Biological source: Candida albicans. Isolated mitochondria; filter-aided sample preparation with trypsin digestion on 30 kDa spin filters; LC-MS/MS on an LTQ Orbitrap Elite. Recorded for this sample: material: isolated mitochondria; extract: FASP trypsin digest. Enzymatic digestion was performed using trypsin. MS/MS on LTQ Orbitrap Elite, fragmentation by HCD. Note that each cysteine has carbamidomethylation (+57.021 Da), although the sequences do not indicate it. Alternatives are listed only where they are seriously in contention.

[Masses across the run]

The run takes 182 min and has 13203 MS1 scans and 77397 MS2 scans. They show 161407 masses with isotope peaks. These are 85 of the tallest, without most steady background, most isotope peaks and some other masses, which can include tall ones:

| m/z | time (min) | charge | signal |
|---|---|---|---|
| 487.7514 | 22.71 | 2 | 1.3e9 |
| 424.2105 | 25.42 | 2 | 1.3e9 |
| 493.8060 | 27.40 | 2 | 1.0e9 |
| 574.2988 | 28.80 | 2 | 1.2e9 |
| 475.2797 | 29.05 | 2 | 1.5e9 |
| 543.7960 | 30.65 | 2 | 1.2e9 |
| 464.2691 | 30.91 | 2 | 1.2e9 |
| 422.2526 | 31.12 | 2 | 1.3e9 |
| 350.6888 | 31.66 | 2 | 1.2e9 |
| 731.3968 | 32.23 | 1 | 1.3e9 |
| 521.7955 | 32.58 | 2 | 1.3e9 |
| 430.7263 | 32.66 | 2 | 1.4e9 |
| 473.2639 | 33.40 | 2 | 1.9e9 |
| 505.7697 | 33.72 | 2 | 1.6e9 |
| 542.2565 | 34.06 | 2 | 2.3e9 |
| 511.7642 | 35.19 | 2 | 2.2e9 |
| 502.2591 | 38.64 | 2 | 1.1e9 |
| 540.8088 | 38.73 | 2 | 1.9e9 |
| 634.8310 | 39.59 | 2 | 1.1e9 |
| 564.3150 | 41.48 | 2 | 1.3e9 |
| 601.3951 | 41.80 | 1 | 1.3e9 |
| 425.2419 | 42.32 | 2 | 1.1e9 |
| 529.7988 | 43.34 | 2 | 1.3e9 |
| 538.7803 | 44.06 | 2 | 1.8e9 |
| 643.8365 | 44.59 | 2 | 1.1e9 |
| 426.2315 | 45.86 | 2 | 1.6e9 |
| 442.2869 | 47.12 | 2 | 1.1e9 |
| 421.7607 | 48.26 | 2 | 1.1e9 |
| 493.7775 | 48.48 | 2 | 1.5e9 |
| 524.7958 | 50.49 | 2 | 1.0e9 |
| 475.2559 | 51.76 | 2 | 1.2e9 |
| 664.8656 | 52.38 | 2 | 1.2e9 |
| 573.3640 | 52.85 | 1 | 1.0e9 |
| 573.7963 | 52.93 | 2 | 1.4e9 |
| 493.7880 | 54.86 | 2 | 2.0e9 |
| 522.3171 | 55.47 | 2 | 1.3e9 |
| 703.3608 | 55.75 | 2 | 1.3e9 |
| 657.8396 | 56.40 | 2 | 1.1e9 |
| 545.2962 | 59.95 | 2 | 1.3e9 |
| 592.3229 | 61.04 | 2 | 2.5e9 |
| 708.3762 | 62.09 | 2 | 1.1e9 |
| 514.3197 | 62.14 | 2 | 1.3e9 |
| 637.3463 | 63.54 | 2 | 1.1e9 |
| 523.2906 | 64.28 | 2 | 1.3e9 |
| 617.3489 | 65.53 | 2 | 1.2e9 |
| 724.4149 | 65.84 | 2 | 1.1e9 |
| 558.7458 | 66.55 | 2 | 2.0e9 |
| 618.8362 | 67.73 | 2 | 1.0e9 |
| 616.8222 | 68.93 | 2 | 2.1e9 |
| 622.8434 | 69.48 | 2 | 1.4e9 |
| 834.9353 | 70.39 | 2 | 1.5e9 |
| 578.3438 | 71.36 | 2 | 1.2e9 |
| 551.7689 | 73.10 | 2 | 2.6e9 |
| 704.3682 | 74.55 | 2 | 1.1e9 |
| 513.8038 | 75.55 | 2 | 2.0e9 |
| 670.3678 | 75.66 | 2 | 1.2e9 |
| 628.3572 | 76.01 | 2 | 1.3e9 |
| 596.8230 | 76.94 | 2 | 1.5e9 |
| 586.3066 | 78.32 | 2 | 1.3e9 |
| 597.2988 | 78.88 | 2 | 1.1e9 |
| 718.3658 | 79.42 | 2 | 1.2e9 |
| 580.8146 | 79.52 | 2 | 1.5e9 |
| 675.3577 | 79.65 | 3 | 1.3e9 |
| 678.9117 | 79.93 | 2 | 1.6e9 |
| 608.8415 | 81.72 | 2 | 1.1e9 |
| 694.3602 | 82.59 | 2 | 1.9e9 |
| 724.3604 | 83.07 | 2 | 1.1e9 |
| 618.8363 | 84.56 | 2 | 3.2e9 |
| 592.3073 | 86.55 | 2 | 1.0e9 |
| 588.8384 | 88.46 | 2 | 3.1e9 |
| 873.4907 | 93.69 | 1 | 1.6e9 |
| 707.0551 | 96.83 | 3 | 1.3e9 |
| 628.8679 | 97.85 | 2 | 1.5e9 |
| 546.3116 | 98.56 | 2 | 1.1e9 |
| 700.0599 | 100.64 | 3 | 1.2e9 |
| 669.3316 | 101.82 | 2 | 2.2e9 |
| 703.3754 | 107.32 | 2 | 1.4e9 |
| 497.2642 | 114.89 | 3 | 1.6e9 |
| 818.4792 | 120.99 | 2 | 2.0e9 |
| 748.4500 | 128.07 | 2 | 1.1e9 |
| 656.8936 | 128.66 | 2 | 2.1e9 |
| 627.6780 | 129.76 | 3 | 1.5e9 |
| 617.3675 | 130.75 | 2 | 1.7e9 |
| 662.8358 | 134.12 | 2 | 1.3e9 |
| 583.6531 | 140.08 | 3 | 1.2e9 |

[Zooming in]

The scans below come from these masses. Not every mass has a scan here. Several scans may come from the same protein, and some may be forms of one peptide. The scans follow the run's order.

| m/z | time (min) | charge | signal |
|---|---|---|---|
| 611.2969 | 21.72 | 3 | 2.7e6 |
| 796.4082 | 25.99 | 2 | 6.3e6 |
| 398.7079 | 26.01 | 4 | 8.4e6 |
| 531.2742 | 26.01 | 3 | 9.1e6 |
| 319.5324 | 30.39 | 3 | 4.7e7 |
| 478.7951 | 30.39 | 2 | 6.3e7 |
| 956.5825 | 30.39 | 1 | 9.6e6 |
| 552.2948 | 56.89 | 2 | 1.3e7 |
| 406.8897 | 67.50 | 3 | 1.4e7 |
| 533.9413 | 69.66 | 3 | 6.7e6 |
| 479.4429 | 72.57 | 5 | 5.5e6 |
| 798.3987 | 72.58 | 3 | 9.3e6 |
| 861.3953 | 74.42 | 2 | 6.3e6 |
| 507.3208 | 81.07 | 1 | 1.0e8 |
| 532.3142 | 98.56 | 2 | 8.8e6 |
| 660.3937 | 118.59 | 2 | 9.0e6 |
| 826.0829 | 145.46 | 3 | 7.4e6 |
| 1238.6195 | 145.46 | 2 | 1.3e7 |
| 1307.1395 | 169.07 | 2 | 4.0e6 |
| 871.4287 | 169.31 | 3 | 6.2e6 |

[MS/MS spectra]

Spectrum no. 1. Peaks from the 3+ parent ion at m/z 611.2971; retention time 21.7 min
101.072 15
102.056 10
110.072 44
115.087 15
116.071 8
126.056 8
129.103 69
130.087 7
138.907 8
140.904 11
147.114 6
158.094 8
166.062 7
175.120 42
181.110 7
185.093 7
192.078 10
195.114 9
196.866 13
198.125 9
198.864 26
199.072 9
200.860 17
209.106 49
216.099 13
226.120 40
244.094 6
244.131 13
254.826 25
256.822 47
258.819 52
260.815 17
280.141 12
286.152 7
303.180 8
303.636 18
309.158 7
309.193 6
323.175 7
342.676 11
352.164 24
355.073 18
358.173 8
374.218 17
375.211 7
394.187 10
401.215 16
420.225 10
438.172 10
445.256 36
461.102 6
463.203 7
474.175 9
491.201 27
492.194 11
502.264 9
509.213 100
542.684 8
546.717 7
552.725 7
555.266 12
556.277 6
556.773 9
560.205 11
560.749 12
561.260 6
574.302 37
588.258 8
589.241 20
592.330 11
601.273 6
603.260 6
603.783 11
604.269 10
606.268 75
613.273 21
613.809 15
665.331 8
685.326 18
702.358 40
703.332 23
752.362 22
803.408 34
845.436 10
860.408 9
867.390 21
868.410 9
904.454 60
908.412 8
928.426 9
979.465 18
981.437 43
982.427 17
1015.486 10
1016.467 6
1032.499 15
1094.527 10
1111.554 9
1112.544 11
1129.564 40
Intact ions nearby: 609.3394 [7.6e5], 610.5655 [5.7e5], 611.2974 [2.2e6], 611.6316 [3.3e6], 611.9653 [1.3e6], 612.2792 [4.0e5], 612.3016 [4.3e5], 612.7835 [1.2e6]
Fragment annotation: 101.072 Imm-Q, 102.056 Imm-E, 110.072 Imm-H, 158.094 y1-NH3, 175.120 y1, 181.110 a2, 195.114 internal PP, 198.125 internal PQ-CO, 209.106 b2, 226.120 internal PQ, 280.141 b3, 286.152 y2-NH3, 303.180 y2, 303.636 b6^2, 323.175 internal PPQ, 342.676 y6-H2O^2, 352.164 b7^2, 374.218 y3, 394.187 b4, 420.225 internal PPPQ, 445.256 y4, 491.201 b5-H2O, 492.194 b5-NH3, 509.213 b5, 556.277 internal PQTTQ, 556.773 y10-NH3^2, 574.302 y5, 588.258 b6-H2O, 589.241 b6-NH3, 606.268 b6, 613.809 y11^2, 685.326 y6-NH3, 702.358 y6, 803.408 y7, 904.454 y8, 928.426 b9, 1015.486 y9-NH3, 1111.554 y10-H2O, 1112.544 y10-NH3, 1129.564 y10
Potential peptides:
  AHANDPPPQTTQEAAQR: firm, 99%

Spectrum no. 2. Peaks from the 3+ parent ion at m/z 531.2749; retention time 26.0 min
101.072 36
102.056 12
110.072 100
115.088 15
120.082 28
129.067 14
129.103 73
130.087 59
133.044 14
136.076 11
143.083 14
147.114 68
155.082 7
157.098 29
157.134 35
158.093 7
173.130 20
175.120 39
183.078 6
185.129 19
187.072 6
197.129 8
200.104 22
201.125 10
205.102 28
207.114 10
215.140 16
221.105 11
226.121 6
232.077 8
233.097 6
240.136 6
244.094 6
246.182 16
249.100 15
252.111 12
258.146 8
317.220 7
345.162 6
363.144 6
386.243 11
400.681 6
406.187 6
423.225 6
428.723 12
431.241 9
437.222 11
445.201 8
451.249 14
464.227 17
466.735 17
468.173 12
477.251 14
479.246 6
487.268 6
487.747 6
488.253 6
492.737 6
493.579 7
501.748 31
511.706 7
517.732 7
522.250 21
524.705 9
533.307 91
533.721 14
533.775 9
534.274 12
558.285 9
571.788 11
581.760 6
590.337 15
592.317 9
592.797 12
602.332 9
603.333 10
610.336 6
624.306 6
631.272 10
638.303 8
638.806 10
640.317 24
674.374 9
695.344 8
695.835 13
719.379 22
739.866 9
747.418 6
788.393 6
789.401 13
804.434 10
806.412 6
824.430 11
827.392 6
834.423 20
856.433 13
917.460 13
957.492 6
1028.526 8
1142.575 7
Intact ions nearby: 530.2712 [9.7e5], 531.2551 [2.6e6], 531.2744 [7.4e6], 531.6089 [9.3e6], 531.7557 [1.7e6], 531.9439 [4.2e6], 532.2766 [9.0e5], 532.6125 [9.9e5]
Fragment annotation: 101.072 Imm-Q, 102.056 Imm-E, 110.072 Imm-H, 129.103 y1-H2O, 130.087 y1-NH3, 133.044 Imm-C(cam), 147.114 y1, 157.134 a2, 185.129 b2, 246.182 y2, 317.220 y3, 345.162 internal ICA, 428.723 y7^2, 437.222 b8^2, 477.251 y4, 479.246 y8^2, 492.737 b9-H2O^2, 493.579 y13^3, 501.748 b9^2, 558.285 b10^2, 571.788 y10^2, 590.337 y5, 638.303 b11^2, 638.806 b11^2 isotope, 640.317 y11^2, 695.344 y12-H2O^2, 695.835 y12-NH3^2, 719.379 y6, 739.866 y13^2, 856.433 y7, 957.492 y8, 1028.526 y9, 1142.575 y10
Potential peptides:
  LAQHNATHEICAVK: firm, 99%

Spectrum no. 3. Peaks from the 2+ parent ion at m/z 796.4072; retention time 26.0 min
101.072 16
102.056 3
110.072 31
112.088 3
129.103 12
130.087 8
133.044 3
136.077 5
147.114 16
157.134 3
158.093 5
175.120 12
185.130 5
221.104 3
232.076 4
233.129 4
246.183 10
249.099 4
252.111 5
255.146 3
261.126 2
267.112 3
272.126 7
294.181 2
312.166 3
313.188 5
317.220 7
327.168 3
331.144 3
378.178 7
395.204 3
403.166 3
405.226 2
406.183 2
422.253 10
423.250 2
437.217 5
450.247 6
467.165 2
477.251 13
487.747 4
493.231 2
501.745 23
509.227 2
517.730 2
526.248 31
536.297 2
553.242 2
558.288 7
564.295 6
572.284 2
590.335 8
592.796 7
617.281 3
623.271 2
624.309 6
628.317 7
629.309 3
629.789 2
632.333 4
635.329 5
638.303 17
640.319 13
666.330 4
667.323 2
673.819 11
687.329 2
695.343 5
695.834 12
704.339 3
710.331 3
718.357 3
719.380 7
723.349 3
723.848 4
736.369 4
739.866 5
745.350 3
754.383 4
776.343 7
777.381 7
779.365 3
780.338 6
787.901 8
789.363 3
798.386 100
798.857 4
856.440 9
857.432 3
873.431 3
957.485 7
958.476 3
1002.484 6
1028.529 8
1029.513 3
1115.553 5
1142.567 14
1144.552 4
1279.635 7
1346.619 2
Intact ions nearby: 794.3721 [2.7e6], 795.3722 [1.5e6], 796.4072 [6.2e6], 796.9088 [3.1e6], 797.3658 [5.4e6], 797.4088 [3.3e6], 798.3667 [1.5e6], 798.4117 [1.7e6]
The same neutral mass as scan 2, in a different charge state and at about the same time. The peaks in common include that scan's y5, y6, y7, y8, y9, y10, y11^2 and y13^2.
Fragment annotation: 101.072 Imm-Q, 102.056 Imm-E, 110.072 Imm-H, 129.103 y1-H2O, 130.087 y1-NH3, 133.044 Imm-C(cam), 147.114 y1, 157.134 a2, 185.130 b2, 232.076 internal CA, 246.183 y2, 249.099 internal HE-H2O, 252.111 internal HN, 267.112 internal HE, 313.188 b3, 317.220 y3, 331.144 internal CAV, 403.166 internal EIC, 422.253 a4, 437.217 b8^2, 450.247 b4, 477.251 y4, 493.231 b9-NH3^2, 501.745 b9^2, 536.297 a5, 558.288 b10^2, 564.295 b5, 590.335 y5, 629.789 b11-NH3^2, 635.329 b6, 638.303 b11^2, 640.319 y11^2, 673.819 b12^2, 695.343 y12-H2O^2, 695.834 y12-NH3^2, 704.339 y12^2, 718.357 b7-H2O, 719.380 y6, 723.349 b13^2, 723.848 b13^2 isotope, 736.369 b7, 739.866 y13^2, 787.901 parent-NH3^2, 856.440 y7, 873.431 b8, 957.485 y8, 1002.484 b9, 1028.529 y9, 1115.553 b10, 1142.567 y10, 1279.635 y11, 1346.619 b12
Potential peptides:
  LAQHNATHEICAVK: firm, 99%

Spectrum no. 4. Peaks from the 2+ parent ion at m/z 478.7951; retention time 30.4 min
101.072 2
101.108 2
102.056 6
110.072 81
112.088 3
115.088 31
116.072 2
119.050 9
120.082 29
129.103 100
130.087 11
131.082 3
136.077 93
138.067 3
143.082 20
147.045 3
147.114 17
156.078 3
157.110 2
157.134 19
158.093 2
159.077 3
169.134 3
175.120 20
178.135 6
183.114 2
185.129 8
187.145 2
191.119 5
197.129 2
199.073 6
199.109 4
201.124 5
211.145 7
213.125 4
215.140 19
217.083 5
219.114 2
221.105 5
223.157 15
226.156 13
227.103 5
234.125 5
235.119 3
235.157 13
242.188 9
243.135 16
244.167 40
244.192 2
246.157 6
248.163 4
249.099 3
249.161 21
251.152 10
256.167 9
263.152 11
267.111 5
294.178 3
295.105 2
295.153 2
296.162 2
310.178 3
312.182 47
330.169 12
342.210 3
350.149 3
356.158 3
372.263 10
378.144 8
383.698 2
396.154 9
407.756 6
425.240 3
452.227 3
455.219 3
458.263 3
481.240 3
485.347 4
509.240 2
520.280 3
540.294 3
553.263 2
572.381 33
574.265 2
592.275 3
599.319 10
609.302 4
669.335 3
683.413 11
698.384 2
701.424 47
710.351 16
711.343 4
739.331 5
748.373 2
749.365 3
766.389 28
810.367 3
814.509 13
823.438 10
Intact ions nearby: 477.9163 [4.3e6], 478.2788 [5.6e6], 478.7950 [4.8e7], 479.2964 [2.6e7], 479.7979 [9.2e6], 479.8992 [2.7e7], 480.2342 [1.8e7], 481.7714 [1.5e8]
Fragment annotation: 101.108 Imm-K, 102.056 Imm-E, 115.088 a2, 129.103 y1-H2O, 130.087 y1-NH3, 143.082 b2, 147.114 y1, 226.156 y2-H2O, 244.167 y2, 256.167 b3, 330.169 internal IES, 342.210 y6-H2O^2, 372.263 y3, 407.756 y7^2, 458.263 internal ESLK, 485.347 y4, 572.381 y5, 683.413 y6-H2O, 701.424 y6, 814.509 y7
Potential peptides:
  AAIESLKPK: firm, 99%

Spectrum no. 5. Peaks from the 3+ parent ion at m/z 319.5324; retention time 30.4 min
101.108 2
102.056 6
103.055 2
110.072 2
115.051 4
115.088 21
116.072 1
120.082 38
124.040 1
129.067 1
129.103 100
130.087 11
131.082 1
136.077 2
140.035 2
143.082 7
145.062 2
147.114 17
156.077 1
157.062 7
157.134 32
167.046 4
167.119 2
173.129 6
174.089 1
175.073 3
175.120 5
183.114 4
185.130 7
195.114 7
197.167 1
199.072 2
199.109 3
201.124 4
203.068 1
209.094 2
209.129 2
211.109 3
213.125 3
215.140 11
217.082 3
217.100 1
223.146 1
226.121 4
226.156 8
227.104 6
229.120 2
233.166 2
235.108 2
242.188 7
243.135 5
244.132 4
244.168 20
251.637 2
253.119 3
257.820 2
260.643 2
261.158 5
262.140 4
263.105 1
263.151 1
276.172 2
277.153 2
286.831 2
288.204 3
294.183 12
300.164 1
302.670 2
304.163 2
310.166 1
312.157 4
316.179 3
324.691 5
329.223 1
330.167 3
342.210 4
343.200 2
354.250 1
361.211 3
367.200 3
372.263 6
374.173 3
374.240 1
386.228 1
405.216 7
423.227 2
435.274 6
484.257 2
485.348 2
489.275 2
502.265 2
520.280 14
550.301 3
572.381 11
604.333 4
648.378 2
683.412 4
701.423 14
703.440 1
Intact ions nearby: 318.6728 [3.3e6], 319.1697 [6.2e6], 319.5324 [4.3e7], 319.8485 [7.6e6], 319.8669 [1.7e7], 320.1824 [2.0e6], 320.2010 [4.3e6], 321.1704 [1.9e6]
Same neutral mass as scan 4, in a different charge state and at about the same time. Shared peaks include scan 4's b2, y1, y2, y3, y4, y5 and y6.
Fragment annotation: 101.108 Imm-K, 102.056 Imm-E, 115.088 a2, 129.103 y1-H2O, 130.087 y1-NH3, 143.082 b2, 147.114 y1, 226.156 y2-H2O, 244.168 y2, 312.157 internal IES-H2O, 329.223 internal SLK, 330.167 internal IES, 342.210 y6-H2O^2, 354.250 y3-H2O, 367.200 b4-H2O, 372.263 y3, 485.348 y4, 572.381 y5, 683.412 y6-H2O, 701.423 y6
Potential peptides:
  AAIESLKPK: firm, 99%

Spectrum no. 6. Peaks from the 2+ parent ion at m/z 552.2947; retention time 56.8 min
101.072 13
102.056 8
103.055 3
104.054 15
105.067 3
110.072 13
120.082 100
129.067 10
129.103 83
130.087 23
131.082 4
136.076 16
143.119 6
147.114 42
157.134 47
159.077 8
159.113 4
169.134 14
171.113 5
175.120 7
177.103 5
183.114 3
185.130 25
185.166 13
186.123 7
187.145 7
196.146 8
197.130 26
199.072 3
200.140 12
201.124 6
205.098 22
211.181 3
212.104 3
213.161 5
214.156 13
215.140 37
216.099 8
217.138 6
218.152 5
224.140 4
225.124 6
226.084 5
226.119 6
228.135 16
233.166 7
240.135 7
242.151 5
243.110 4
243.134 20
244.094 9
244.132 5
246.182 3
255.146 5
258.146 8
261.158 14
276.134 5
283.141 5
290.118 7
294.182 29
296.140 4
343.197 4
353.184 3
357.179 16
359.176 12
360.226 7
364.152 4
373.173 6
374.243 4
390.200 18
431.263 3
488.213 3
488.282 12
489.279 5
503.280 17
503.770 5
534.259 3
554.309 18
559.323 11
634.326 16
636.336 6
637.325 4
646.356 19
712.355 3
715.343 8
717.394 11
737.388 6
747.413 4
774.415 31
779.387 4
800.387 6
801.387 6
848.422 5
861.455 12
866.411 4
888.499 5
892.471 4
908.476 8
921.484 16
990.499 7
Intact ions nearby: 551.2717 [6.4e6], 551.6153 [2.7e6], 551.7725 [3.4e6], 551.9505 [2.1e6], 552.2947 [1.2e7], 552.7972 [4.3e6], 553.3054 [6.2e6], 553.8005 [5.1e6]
Fragment annotation: 102.056 Imm-E, 104.054 Imm-M, 129.103 y1-H2O, 130.087 y1-NH3, 147.114 y1, 215.140 a2, 225.124 b2-H2O, 243.134 b2, 258.146 y2-H2O, 357.179 b3, 359.176 internal NIM, 373.173 y3-NH3, 390.200 y3, 503.280 y4, 634.326 y5, 747.413 y6, 861.455 y7, 990.499 y8
Potential peptides:
  IENIMINEK: firm, 99%

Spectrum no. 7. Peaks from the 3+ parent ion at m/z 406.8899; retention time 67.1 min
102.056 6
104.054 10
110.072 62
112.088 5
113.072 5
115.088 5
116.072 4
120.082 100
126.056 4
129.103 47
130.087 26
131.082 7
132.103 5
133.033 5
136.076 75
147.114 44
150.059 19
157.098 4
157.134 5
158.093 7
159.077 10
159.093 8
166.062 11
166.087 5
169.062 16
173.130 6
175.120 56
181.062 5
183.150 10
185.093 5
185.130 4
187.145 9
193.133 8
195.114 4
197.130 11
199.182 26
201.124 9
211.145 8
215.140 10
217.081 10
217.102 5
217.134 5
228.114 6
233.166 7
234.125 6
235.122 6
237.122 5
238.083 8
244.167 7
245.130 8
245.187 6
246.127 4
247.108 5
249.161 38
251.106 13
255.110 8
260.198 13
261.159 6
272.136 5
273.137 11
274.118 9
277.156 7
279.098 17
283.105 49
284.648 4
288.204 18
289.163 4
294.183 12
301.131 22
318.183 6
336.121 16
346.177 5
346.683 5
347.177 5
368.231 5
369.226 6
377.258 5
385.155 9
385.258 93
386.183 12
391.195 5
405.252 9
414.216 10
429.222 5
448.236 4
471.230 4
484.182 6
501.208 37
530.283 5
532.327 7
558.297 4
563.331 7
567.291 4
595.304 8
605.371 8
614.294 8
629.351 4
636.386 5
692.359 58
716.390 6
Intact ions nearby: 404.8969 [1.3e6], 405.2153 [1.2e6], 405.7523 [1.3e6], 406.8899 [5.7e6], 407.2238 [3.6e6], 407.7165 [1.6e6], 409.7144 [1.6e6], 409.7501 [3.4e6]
Fragment annotation: 110.072 Imm-H, 112.088 Imm-R-NH3, 120.082 Imm-F, 136.076 Imm-Y, 158.093 y1-NH3, 175.120 y1, 199.182 a2, 346.683 y5^2, 414.216 internal LYH, 448.236 y3, 595.304 y4, 692.359 y5
Potential peptides:
  LLYHPFICR: speculative, 35%

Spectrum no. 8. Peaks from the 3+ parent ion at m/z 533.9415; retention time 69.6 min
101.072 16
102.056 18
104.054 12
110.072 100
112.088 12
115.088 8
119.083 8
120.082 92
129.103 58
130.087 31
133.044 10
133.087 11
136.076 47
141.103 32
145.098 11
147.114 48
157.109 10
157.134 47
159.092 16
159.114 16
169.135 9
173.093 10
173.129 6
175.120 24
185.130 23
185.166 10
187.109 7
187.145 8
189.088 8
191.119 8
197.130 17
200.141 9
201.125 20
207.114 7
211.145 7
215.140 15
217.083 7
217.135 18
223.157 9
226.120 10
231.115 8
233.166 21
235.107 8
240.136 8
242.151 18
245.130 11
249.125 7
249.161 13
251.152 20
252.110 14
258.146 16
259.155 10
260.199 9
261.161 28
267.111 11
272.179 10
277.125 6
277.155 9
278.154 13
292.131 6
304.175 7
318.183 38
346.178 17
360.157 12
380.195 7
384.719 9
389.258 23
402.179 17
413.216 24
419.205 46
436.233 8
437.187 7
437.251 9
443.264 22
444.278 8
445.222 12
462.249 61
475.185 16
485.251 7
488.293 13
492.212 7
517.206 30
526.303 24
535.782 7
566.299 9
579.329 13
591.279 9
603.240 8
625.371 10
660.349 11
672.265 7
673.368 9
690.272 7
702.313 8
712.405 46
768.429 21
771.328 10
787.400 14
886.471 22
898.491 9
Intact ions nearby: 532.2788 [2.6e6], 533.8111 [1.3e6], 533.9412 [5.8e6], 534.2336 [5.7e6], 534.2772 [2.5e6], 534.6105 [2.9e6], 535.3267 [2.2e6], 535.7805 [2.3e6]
Fragment annotation: 101.072 Imm-Q, 102.056 Imm-E, 110.072 Imm-H, 120.082 Imm-F, 129.103 y1-H2O, 130.087 y1-NH3, 147.114 y1, 169.135 a2, 197.130 b2, 207.114 y3^2, 258.146 y2-H2O, 360.157 internal PFD, 380.195 internal LHE, 413.216 y3, 437.251 internal SVLH, 475.185 internal PFDD, 526.303 y4, 625.371 y5, 702.313 b6, 712.405 y6, 771.328 b7-H2O
Potential peptides:
  VPFDDQSVSVLHEK: firm, 99%

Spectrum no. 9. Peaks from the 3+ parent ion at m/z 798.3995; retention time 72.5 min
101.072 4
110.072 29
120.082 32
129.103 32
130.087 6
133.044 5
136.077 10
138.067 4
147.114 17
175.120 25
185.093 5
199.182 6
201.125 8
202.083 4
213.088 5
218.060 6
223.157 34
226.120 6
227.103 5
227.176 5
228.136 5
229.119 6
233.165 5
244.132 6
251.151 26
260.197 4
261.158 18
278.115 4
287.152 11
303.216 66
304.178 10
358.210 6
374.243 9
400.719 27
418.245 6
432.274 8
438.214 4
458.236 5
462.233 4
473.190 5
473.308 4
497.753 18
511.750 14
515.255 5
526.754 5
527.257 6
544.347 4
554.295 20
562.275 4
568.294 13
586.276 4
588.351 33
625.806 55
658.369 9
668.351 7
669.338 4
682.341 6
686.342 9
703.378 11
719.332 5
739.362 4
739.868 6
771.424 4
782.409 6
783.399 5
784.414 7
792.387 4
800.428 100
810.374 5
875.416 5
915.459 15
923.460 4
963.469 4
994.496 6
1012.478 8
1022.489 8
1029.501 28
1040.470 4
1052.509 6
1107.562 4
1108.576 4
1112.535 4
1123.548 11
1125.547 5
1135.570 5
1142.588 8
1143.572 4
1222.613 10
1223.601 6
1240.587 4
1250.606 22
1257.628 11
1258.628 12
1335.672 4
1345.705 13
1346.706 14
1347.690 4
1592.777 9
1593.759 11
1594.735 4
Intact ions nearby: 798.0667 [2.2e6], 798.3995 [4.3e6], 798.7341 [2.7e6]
Fragment annotation: 120.082 Imm-F, 133.044 Imm-C(cam), 175.120 y1, 185.093 internal DP-CO, 201.125 internal LD-CO, 213.088 internal DP, 218.060 internal GC, 227.103 internal PE, 228.136 internal IN, 229.119 internal LD, 244.132 internal DK, 287.152 b2-NH3, 303.216 y2, 304.178 b2, 400.719 y7^2, 418.245 y3, 432.274 b3, 438.214 b7^2, 458.236 y8^2, 511.750 b8^2, 515.255 y9^2, 568.294 b9^2, 588.351 y5, 625.806 b10^2, 658.369 b5, 682.341 b11^2, 686.342 y6-NH3, 703.378 y6, 739.362 b12^2, 739.868 b12^2 isotope, 782.409 y7-H2O, 783.399 y7-NH3, 792.387 parent-NH3^3, 800.428 y7, 875.416 b7, 915.459 y8, 994.496 a8, 1012.478 y9-NH3, 1022.489 b8, 1029.501 y9, 1125.547 y10-NH3, 1135.570 b9, 1142.588 y10, 1222.613 a10, 1240.587 y11-NH3, 1250.606 b10, 1257.628 y11, 1258.628 y11 isotope, 1592.777 b13
Potential peptides:
  FRKPEGCFLDINDPDGIDKR with an M+1 precursor: firm, 99%

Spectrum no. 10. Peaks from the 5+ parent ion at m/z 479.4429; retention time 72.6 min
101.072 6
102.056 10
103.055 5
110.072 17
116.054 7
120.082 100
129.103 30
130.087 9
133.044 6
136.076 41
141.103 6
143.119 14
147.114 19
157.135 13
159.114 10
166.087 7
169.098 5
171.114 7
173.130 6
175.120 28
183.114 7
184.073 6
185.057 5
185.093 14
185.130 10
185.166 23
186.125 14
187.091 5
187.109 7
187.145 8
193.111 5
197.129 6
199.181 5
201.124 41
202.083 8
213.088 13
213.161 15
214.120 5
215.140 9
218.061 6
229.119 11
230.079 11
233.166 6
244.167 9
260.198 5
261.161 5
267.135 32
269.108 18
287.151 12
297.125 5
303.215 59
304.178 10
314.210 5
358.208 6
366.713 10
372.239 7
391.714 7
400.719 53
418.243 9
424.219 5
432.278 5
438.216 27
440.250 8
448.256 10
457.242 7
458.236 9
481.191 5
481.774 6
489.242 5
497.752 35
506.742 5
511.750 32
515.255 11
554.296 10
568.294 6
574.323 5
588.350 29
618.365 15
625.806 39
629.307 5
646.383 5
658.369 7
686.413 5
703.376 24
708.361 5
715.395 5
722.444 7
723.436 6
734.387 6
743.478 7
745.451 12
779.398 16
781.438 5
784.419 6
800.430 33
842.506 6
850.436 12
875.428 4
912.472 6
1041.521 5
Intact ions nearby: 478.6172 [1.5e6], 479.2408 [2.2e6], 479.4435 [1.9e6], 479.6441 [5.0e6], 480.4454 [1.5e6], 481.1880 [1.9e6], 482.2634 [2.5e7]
Fragment annotation: 102.056 Imm-E, 120.082 Imm-F, 133.044 Imm-C(cam), 143.119 internal GI-CO, 171.114 internal GI, 175.120 y1, 185.093 internal DP-CO, 201.124 internal LD-CO, 202.083 internal ND-CO, 213.088 internal DP, 218.061 internal GC, 229.119 internal LD, 230.079 internal ND, 233.166 internal FL-CO, 261.161 internal FL, 287.151 b2-NH3, 303.215 y2, 304.178 b2, 391.714 y7-H2O^2, 400.719 y7^2, 418.243 y3, 432.278 b3, 438.216 b7^2, 458.236 y8^2, 506.742 y9-NH3^2, 511.750 b8^2, 515.255 y9^2, 568.294 b9^2, 588.350 y5, 625.806 b10^2, 629.307 y11^2, 658.369 b5, 703.376 y6, 715.395 b6, 800.430 y7, 875.428 b7
Potential peptides:
  FRKPEGCFLDINDPDGIDKR with an M+1 precursor: firm, 99%

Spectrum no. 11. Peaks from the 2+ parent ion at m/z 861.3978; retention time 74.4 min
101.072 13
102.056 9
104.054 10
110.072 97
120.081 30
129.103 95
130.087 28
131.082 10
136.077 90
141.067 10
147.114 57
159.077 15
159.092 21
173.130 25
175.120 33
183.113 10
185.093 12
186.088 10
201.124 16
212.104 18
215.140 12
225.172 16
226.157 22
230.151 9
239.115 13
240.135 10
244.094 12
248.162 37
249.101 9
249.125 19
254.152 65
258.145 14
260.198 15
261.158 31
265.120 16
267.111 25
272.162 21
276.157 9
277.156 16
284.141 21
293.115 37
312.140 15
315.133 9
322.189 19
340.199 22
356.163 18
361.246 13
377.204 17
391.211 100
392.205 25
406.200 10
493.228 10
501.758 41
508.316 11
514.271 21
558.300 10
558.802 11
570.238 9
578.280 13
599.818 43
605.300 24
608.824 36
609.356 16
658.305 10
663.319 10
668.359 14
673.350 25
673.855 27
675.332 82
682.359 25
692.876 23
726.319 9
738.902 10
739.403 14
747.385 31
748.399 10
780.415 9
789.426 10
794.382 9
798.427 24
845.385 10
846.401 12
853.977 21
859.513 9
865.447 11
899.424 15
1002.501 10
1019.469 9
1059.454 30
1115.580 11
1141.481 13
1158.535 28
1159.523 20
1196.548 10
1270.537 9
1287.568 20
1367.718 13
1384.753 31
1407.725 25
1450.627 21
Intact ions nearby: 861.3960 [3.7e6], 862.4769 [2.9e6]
Fragment annotation: 102.056 Imm-E, 104.054 Imm-M, 110.072 Imm-H, 129.103 y1-H2O, 130.087 y1-NH3, 131.082 a2, 136.077 Imm-Y, 141.067 b2-H2O, 147.114 y1, 159.077 b2, 159.092 Imm-W, 254.152 b3-H2O, 261.158 y2, 272.162 b3, 406.200 internal LYE, 493.228 internal SLYE, 578.280 y4, 658.305 y5-NH3, 675.332 y5, 899.424 y7, 1059.454 y8, 1158.535 y9, 1270.537 y10-NH3, 1287.568 y10, 1450.627 y11
Potential peptides:
  ASLYEVCSHPWMNK: firm, 99%

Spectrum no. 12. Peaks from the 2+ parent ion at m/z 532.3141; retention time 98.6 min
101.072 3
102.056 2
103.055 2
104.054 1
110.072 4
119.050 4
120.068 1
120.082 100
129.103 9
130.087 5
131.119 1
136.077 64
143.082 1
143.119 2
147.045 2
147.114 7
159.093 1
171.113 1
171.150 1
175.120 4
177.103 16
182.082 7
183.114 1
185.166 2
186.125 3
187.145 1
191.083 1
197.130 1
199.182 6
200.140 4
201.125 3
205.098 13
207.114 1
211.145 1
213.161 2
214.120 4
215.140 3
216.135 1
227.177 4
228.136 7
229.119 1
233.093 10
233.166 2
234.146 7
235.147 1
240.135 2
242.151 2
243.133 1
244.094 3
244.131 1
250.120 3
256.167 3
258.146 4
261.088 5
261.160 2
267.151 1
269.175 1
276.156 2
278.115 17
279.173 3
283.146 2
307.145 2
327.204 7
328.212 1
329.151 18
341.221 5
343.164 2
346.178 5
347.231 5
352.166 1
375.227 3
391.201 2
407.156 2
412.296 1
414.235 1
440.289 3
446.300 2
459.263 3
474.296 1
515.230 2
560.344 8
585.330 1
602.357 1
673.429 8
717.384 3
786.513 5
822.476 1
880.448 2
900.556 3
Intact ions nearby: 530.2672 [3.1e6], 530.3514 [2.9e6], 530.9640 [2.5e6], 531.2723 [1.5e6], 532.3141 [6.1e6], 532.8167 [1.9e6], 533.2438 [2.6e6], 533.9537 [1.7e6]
Fragment annotation: 129.103 y1-H2O, 130.087 y1-NH3, 136.077 Imm-Y, 147.114 y1, 215.140 y4-NH3^2, 216.135 y2-H2O, 234.146 y2, 250.120 a2, 261.088 b2-NH3, 278.115 b2, 327.204 internal INV, 328.212 y6-H2O^2, 341.221 internal NII, 347.231 y3, 391.201 b3, 414.235 internal NVLS, 440.289 internal IINV, 446.300 y4, 560.344 y5, 673.429 y6, 786.513 y7, 900.556 y8
Potential peptides:
  YNIINVLSK: firm, 99%

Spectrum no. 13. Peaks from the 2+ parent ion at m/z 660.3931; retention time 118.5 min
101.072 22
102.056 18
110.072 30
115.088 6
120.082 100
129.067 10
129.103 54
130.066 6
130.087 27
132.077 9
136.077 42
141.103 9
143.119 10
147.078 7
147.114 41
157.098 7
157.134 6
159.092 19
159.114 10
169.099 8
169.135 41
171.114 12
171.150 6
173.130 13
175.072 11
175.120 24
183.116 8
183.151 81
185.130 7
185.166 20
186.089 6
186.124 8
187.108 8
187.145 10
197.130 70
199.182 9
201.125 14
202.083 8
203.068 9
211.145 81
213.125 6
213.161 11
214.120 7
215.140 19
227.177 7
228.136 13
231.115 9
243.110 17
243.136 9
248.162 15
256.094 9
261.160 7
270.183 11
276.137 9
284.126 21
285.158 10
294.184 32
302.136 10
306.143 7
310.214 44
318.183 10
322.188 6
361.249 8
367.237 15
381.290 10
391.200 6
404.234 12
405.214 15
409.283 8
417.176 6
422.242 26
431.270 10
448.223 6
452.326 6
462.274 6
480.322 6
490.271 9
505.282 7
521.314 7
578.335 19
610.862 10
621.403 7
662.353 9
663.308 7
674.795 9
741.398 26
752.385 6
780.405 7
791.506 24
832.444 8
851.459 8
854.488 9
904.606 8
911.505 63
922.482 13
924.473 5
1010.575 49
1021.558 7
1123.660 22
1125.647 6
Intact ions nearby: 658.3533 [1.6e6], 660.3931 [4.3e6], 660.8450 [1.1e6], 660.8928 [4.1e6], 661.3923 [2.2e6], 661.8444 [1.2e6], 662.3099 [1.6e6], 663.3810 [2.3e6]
Fragment annotation: 101.072 Imm-Q, 120.082 Imm-F, 129.103 y1-H2O, 130.087 y1-NH3, 136.077 Imm-Y, 147.114 y1, 169.135 a2, 197.130 b2, 270.183 internal LVG, 285.158 internal GVQ, 294.184 y2, 310.214 b3, 367.237 internal PLVG, 381.290 a4, 391.200 internal GLYG, 404.234 y3-H2O, 405.214 y3-NH3, 409.283 b4, 422.242 y3, 448.223 internal YGVQ, 480.322 internal PLVGL, 521.314 y4, 578.335 y5, 610.862 y11^2, 741.398 y6, 854.488 y7, 911.505 y8, 1010.575 y9, 1123.660 y10
Potential peptides:
  VPLVGLYGVQFK: firm, 99%
Likely also present: SSNQIGIFLLTK/2 at m/z 660.88, with 175.072 b2, 248.162 y2, 361.249 y3, 417.176 b4, 621.403 y5, 791.506 y7

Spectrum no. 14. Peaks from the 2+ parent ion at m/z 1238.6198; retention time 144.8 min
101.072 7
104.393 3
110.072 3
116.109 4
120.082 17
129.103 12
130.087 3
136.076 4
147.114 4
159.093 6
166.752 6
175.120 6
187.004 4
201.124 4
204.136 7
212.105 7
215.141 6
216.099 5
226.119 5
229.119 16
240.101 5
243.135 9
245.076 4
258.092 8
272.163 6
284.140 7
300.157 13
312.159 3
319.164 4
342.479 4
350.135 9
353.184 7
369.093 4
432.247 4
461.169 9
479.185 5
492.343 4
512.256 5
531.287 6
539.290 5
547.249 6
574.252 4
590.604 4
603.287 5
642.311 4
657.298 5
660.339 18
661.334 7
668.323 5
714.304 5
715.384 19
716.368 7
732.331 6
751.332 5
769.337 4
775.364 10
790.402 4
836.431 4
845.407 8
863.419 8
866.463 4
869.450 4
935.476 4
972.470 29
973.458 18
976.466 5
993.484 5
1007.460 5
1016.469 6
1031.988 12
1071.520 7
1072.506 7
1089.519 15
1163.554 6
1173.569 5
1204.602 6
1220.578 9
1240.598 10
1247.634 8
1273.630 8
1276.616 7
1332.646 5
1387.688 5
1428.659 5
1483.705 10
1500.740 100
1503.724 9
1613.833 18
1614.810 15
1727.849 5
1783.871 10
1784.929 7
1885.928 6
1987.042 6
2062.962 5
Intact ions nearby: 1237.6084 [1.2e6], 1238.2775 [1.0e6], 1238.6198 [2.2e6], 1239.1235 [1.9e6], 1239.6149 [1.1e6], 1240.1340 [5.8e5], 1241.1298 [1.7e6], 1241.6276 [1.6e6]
Fragment annotation: 101.072 Imm-Q, 120.082 Imm-F, 175.120 y1, 272.163 internal LTG, 350.135 internal SFD, 461.169 b4-H2O, 479.185 b4, 531.287 y4, 574.252 b5-H2O, 642.311 y5-H2O, 660.339 y5, 732.331 b7-H2O, 775.364 y6, 845.407 b8-H2O, 863.419 b8, 1071.520 y9-H2O, 1072.506 y9-NH3, 1089.519 y9, 1387.688 b13, 1483.705 y13-NH3, 1500.740 y13, 1613.833 y14
Potential peptides:
  ESFDLTGLLPSQVNSLDEQVER: good, 90%

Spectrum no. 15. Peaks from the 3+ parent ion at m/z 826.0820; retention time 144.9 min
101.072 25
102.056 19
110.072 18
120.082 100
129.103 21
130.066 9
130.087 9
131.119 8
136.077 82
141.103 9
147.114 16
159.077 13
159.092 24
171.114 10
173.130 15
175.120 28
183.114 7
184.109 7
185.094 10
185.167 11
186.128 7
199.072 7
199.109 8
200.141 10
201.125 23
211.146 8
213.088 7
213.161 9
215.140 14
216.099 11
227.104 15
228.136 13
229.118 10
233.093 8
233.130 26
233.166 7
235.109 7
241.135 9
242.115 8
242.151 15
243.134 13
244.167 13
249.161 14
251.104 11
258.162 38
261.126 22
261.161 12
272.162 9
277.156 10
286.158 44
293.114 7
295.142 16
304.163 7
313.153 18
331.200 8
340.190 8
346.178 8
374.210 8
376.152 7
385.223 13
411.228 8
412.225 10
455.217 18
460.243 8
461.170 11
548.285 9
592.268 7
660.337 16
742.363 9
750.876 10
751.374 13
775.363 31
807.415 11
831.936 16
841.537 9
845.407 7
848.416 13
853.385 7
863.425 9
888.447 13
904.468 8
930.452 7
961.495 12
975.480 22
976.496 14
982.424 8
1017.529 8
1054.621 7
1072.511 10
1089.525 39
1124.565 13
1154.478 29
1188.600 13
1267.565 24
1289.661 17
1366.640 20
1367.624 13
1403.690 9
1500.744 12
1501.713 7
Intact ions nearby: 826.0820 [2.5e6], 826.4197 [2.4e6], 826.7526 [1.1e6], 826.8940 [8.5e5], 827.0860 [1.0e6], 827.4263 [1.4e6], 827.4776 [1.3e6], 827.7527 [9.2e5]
Same neutral mass as scan 14, in a different charge state and at about the same time. Recurring here: scan 14's b8, y1, y5, y6, y9 and y13.
Fragment annotation: 101.072 Imm-Q, 102.056 a1, 120.082 Imm-F, 175.120 y1, 199.072 b2-H2O, 272.162 internal LTG, 286.158 y2-H2O, 295.142 internal PSQ-H2O, 304.163 y2, 313.153 internal PSQ, 385.223 y3-H2O, 412.225 internal PSQV, 461.170 b4-H2O, 592.268 b5, 660.337 y5, 742.363 y13-NH3^2, 750.876 y13^2, 751.374 y13^2 isotope, 775.363 y6, 807.415 y14^2, 845.407 b8-H2O, 863.425 b8, 888.447 y7, 975.480 y8, 976.496 b9, 1072.511 y9-NH3, 1089.525 y9, 1188.600 y10, 1403.690 y12, 1500.744 y13
Potential peptides:
  ESFDLTGLLPSQVNSLDEQVER: firm, 99%

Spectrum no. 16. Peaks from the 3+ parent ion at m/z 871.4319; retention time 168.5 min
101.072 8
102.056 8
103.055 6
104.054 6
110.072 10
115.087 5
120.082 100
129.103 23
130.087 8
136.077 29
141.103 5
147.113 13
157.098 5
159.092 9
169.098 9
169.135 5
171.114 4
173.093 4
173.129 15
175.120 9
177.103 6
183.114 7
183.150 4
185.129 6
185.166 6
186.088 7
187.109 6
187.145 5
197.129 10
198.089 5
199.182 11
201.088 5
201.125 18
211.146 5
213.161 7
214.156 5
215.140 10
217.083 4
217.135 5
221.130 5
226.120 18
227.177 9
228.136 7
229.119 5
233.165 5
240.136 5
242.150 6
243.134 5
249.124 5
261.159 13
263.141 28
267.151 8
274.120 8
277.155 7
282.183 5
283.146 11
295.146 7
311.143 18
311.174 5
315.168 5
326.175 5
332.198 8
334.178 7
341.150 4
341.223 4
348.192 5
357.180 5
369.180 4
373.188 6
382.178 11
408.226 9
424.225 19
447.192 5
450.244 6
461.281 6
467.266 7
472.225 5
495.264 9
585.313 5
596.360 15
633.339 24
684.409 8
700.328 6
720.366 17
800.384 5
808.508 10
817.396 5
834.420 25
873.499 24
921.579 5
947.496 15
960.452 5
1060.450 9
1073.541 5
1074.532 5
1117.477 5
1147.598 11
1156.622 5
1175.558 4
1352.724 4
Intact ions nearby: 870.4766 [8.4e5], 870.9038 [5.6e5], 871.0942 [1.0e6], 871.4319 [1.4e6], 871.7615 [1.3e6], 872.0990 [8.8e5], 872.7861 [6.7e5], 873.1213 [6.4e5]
Fragment annotation: 101.072 Imm-Q, 102.056 Imm-E, 104.054 Imm-M, 120.082 Imm-F, 129.103 y1-H2O, 130.087 y1-NH3, 147.113 y1, 173.129 a2, 183.114 b2-H2O, 201.125 b2, 261.159 y2, 315.168 internal LNS, 326.175 internal PVE, 348.192 internal FSL, 369.180 internal DGPV, 373.188 internal PQF, 408.226 y3, 447.192 b4, 461.281 internal FSLL, 633.339 y5, 700.328 b7, 720.366 y6, 817.396 y7-NH3, 834.420 y7, 947.496 y8, 1060.450 b10, 1074.532 y20-NH3^2, 1147.598 y10
Potential peptides:
  LSMDGPVECALSGFSLLNSPQFNK with an M+1 precursor: firm, 99%

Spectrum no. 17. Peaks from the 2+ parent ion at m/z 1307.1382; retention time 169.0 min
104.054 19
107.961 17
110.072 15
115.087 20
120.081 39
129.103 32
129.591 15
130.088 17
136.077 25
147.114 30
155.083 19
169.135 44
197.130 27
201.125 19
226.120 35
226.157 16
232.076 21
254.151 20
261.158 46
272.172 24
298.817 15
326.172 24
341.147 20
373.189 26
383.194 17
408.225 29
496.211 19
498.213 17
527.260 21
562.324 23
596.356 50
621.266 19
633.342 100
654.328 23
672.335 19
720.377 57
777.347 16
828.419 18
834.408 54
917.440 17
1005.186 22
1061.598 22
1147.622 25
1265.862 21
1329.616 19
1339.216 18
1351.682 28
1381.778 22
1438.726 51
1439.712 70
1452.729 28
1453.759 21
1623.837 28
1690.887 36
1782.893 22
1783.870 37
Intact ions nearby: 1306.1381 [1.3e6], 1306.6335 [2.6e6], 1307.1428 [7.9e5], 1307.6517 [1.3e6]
Fragment annotation: 104.054 Imm-M, 120.081 Imm-F, 129.103 y1-H2O, 130.088 y1-NH3, 147.114 y1, 201.125 b2, 254.151 internal GPV, 261.158 y2, 326.172 internal PVE, 373.189 internal PQF, 383.194 internal GPVE, 408.225 y3, 633.342 y5, 720.377 y6, 834.408 y7, 1147.622 y10, 1438.726 y13, 1782.893 y16
Potential peptides:
  LSMDGPVECALSGFSLLNSPQFNK with an M+2 precursor: good, 90%

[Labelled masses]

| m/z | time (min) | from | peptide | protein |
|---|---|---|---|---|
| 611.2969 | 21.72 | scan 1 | AHANDPPPQTTQEAAQR | KIN2 |
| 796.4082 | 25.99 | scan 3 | LAQHNATHEICAVK | KIN2 |
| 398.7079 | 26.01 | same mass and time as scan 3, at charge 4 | LAQHNATHEICAVK | KIN2 |
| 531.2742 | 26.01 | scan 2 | LAQHNATHEICAVK | KIN2 |
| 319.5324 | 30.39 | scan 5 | AAIESLKPK | MAE1 |
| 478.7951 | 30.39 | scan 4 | AAIESLKPK | MAE1 |
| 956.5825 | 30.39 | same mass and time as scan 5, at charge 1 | AAIESLKPK | MAE1 |
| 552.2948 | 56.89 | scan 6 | IENIMINEK | KIN2 |
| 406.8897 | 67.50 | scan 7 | LLYHPFICR (only a guess) | KIN2, if the peptide is right |
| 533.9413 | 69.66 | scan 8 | VPFDDQSVSVLHEK | KIN2 |
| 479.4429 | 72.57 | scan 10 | FRKPEGCFLDINDPDGIDKR with an M+1 precursor | MAE1 |
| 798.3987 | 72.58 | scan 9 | FRKPEGCFLDINDPDGIDKR with an M+1 precursor | MAE1 |
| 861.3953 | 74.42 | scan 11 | ASLYEVCSHPWMNK | KIN2 |
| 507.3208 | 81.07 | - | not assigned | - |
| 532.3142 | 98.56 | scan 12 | YNIINVLSK | KIN2 |
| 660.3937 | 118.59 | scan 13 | VPLVGLYGVQFK | KIN2 |
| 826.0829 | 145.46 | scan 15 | ESFDLTGLLPSQVNSLDEQVER | MAE1 |
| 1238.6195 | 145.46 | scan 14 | ESFDLTGLLPSQVNSLDEQVER | MAE1 |
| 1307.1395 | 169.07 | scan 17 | LSMDGPVECALSGFSLLNSPQFNK with an M+2 precursor | MAE1 |
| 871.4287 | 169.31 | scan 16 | LSMDGPVECALSGFSLLNSPQFNK with an M+1 precursor | MAE1 |

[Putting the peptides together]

- Scans 1, 2, 3, 6, 8, 11, 12 and 13: 7 peptides of non-specific serine/threonine protein kinase (KIN2, A0A1D8PRN8). These scans cover residues 183-196, 208-224, 319-327, 389-402, 434-447, 966-974 and 1179-1190 of its 1212 residues. Scan 7 may belong here too.
- Scans 4, 5, 9, 10, 14, 15, 16 and 17: 4 peptides of malate dehydrogenase (oxaloacetate-decarboxylating) (MAE1, Q5A4M2). These scans cover residues 42-50, 54-77, 87-108 and 168-187 of its 630 residues.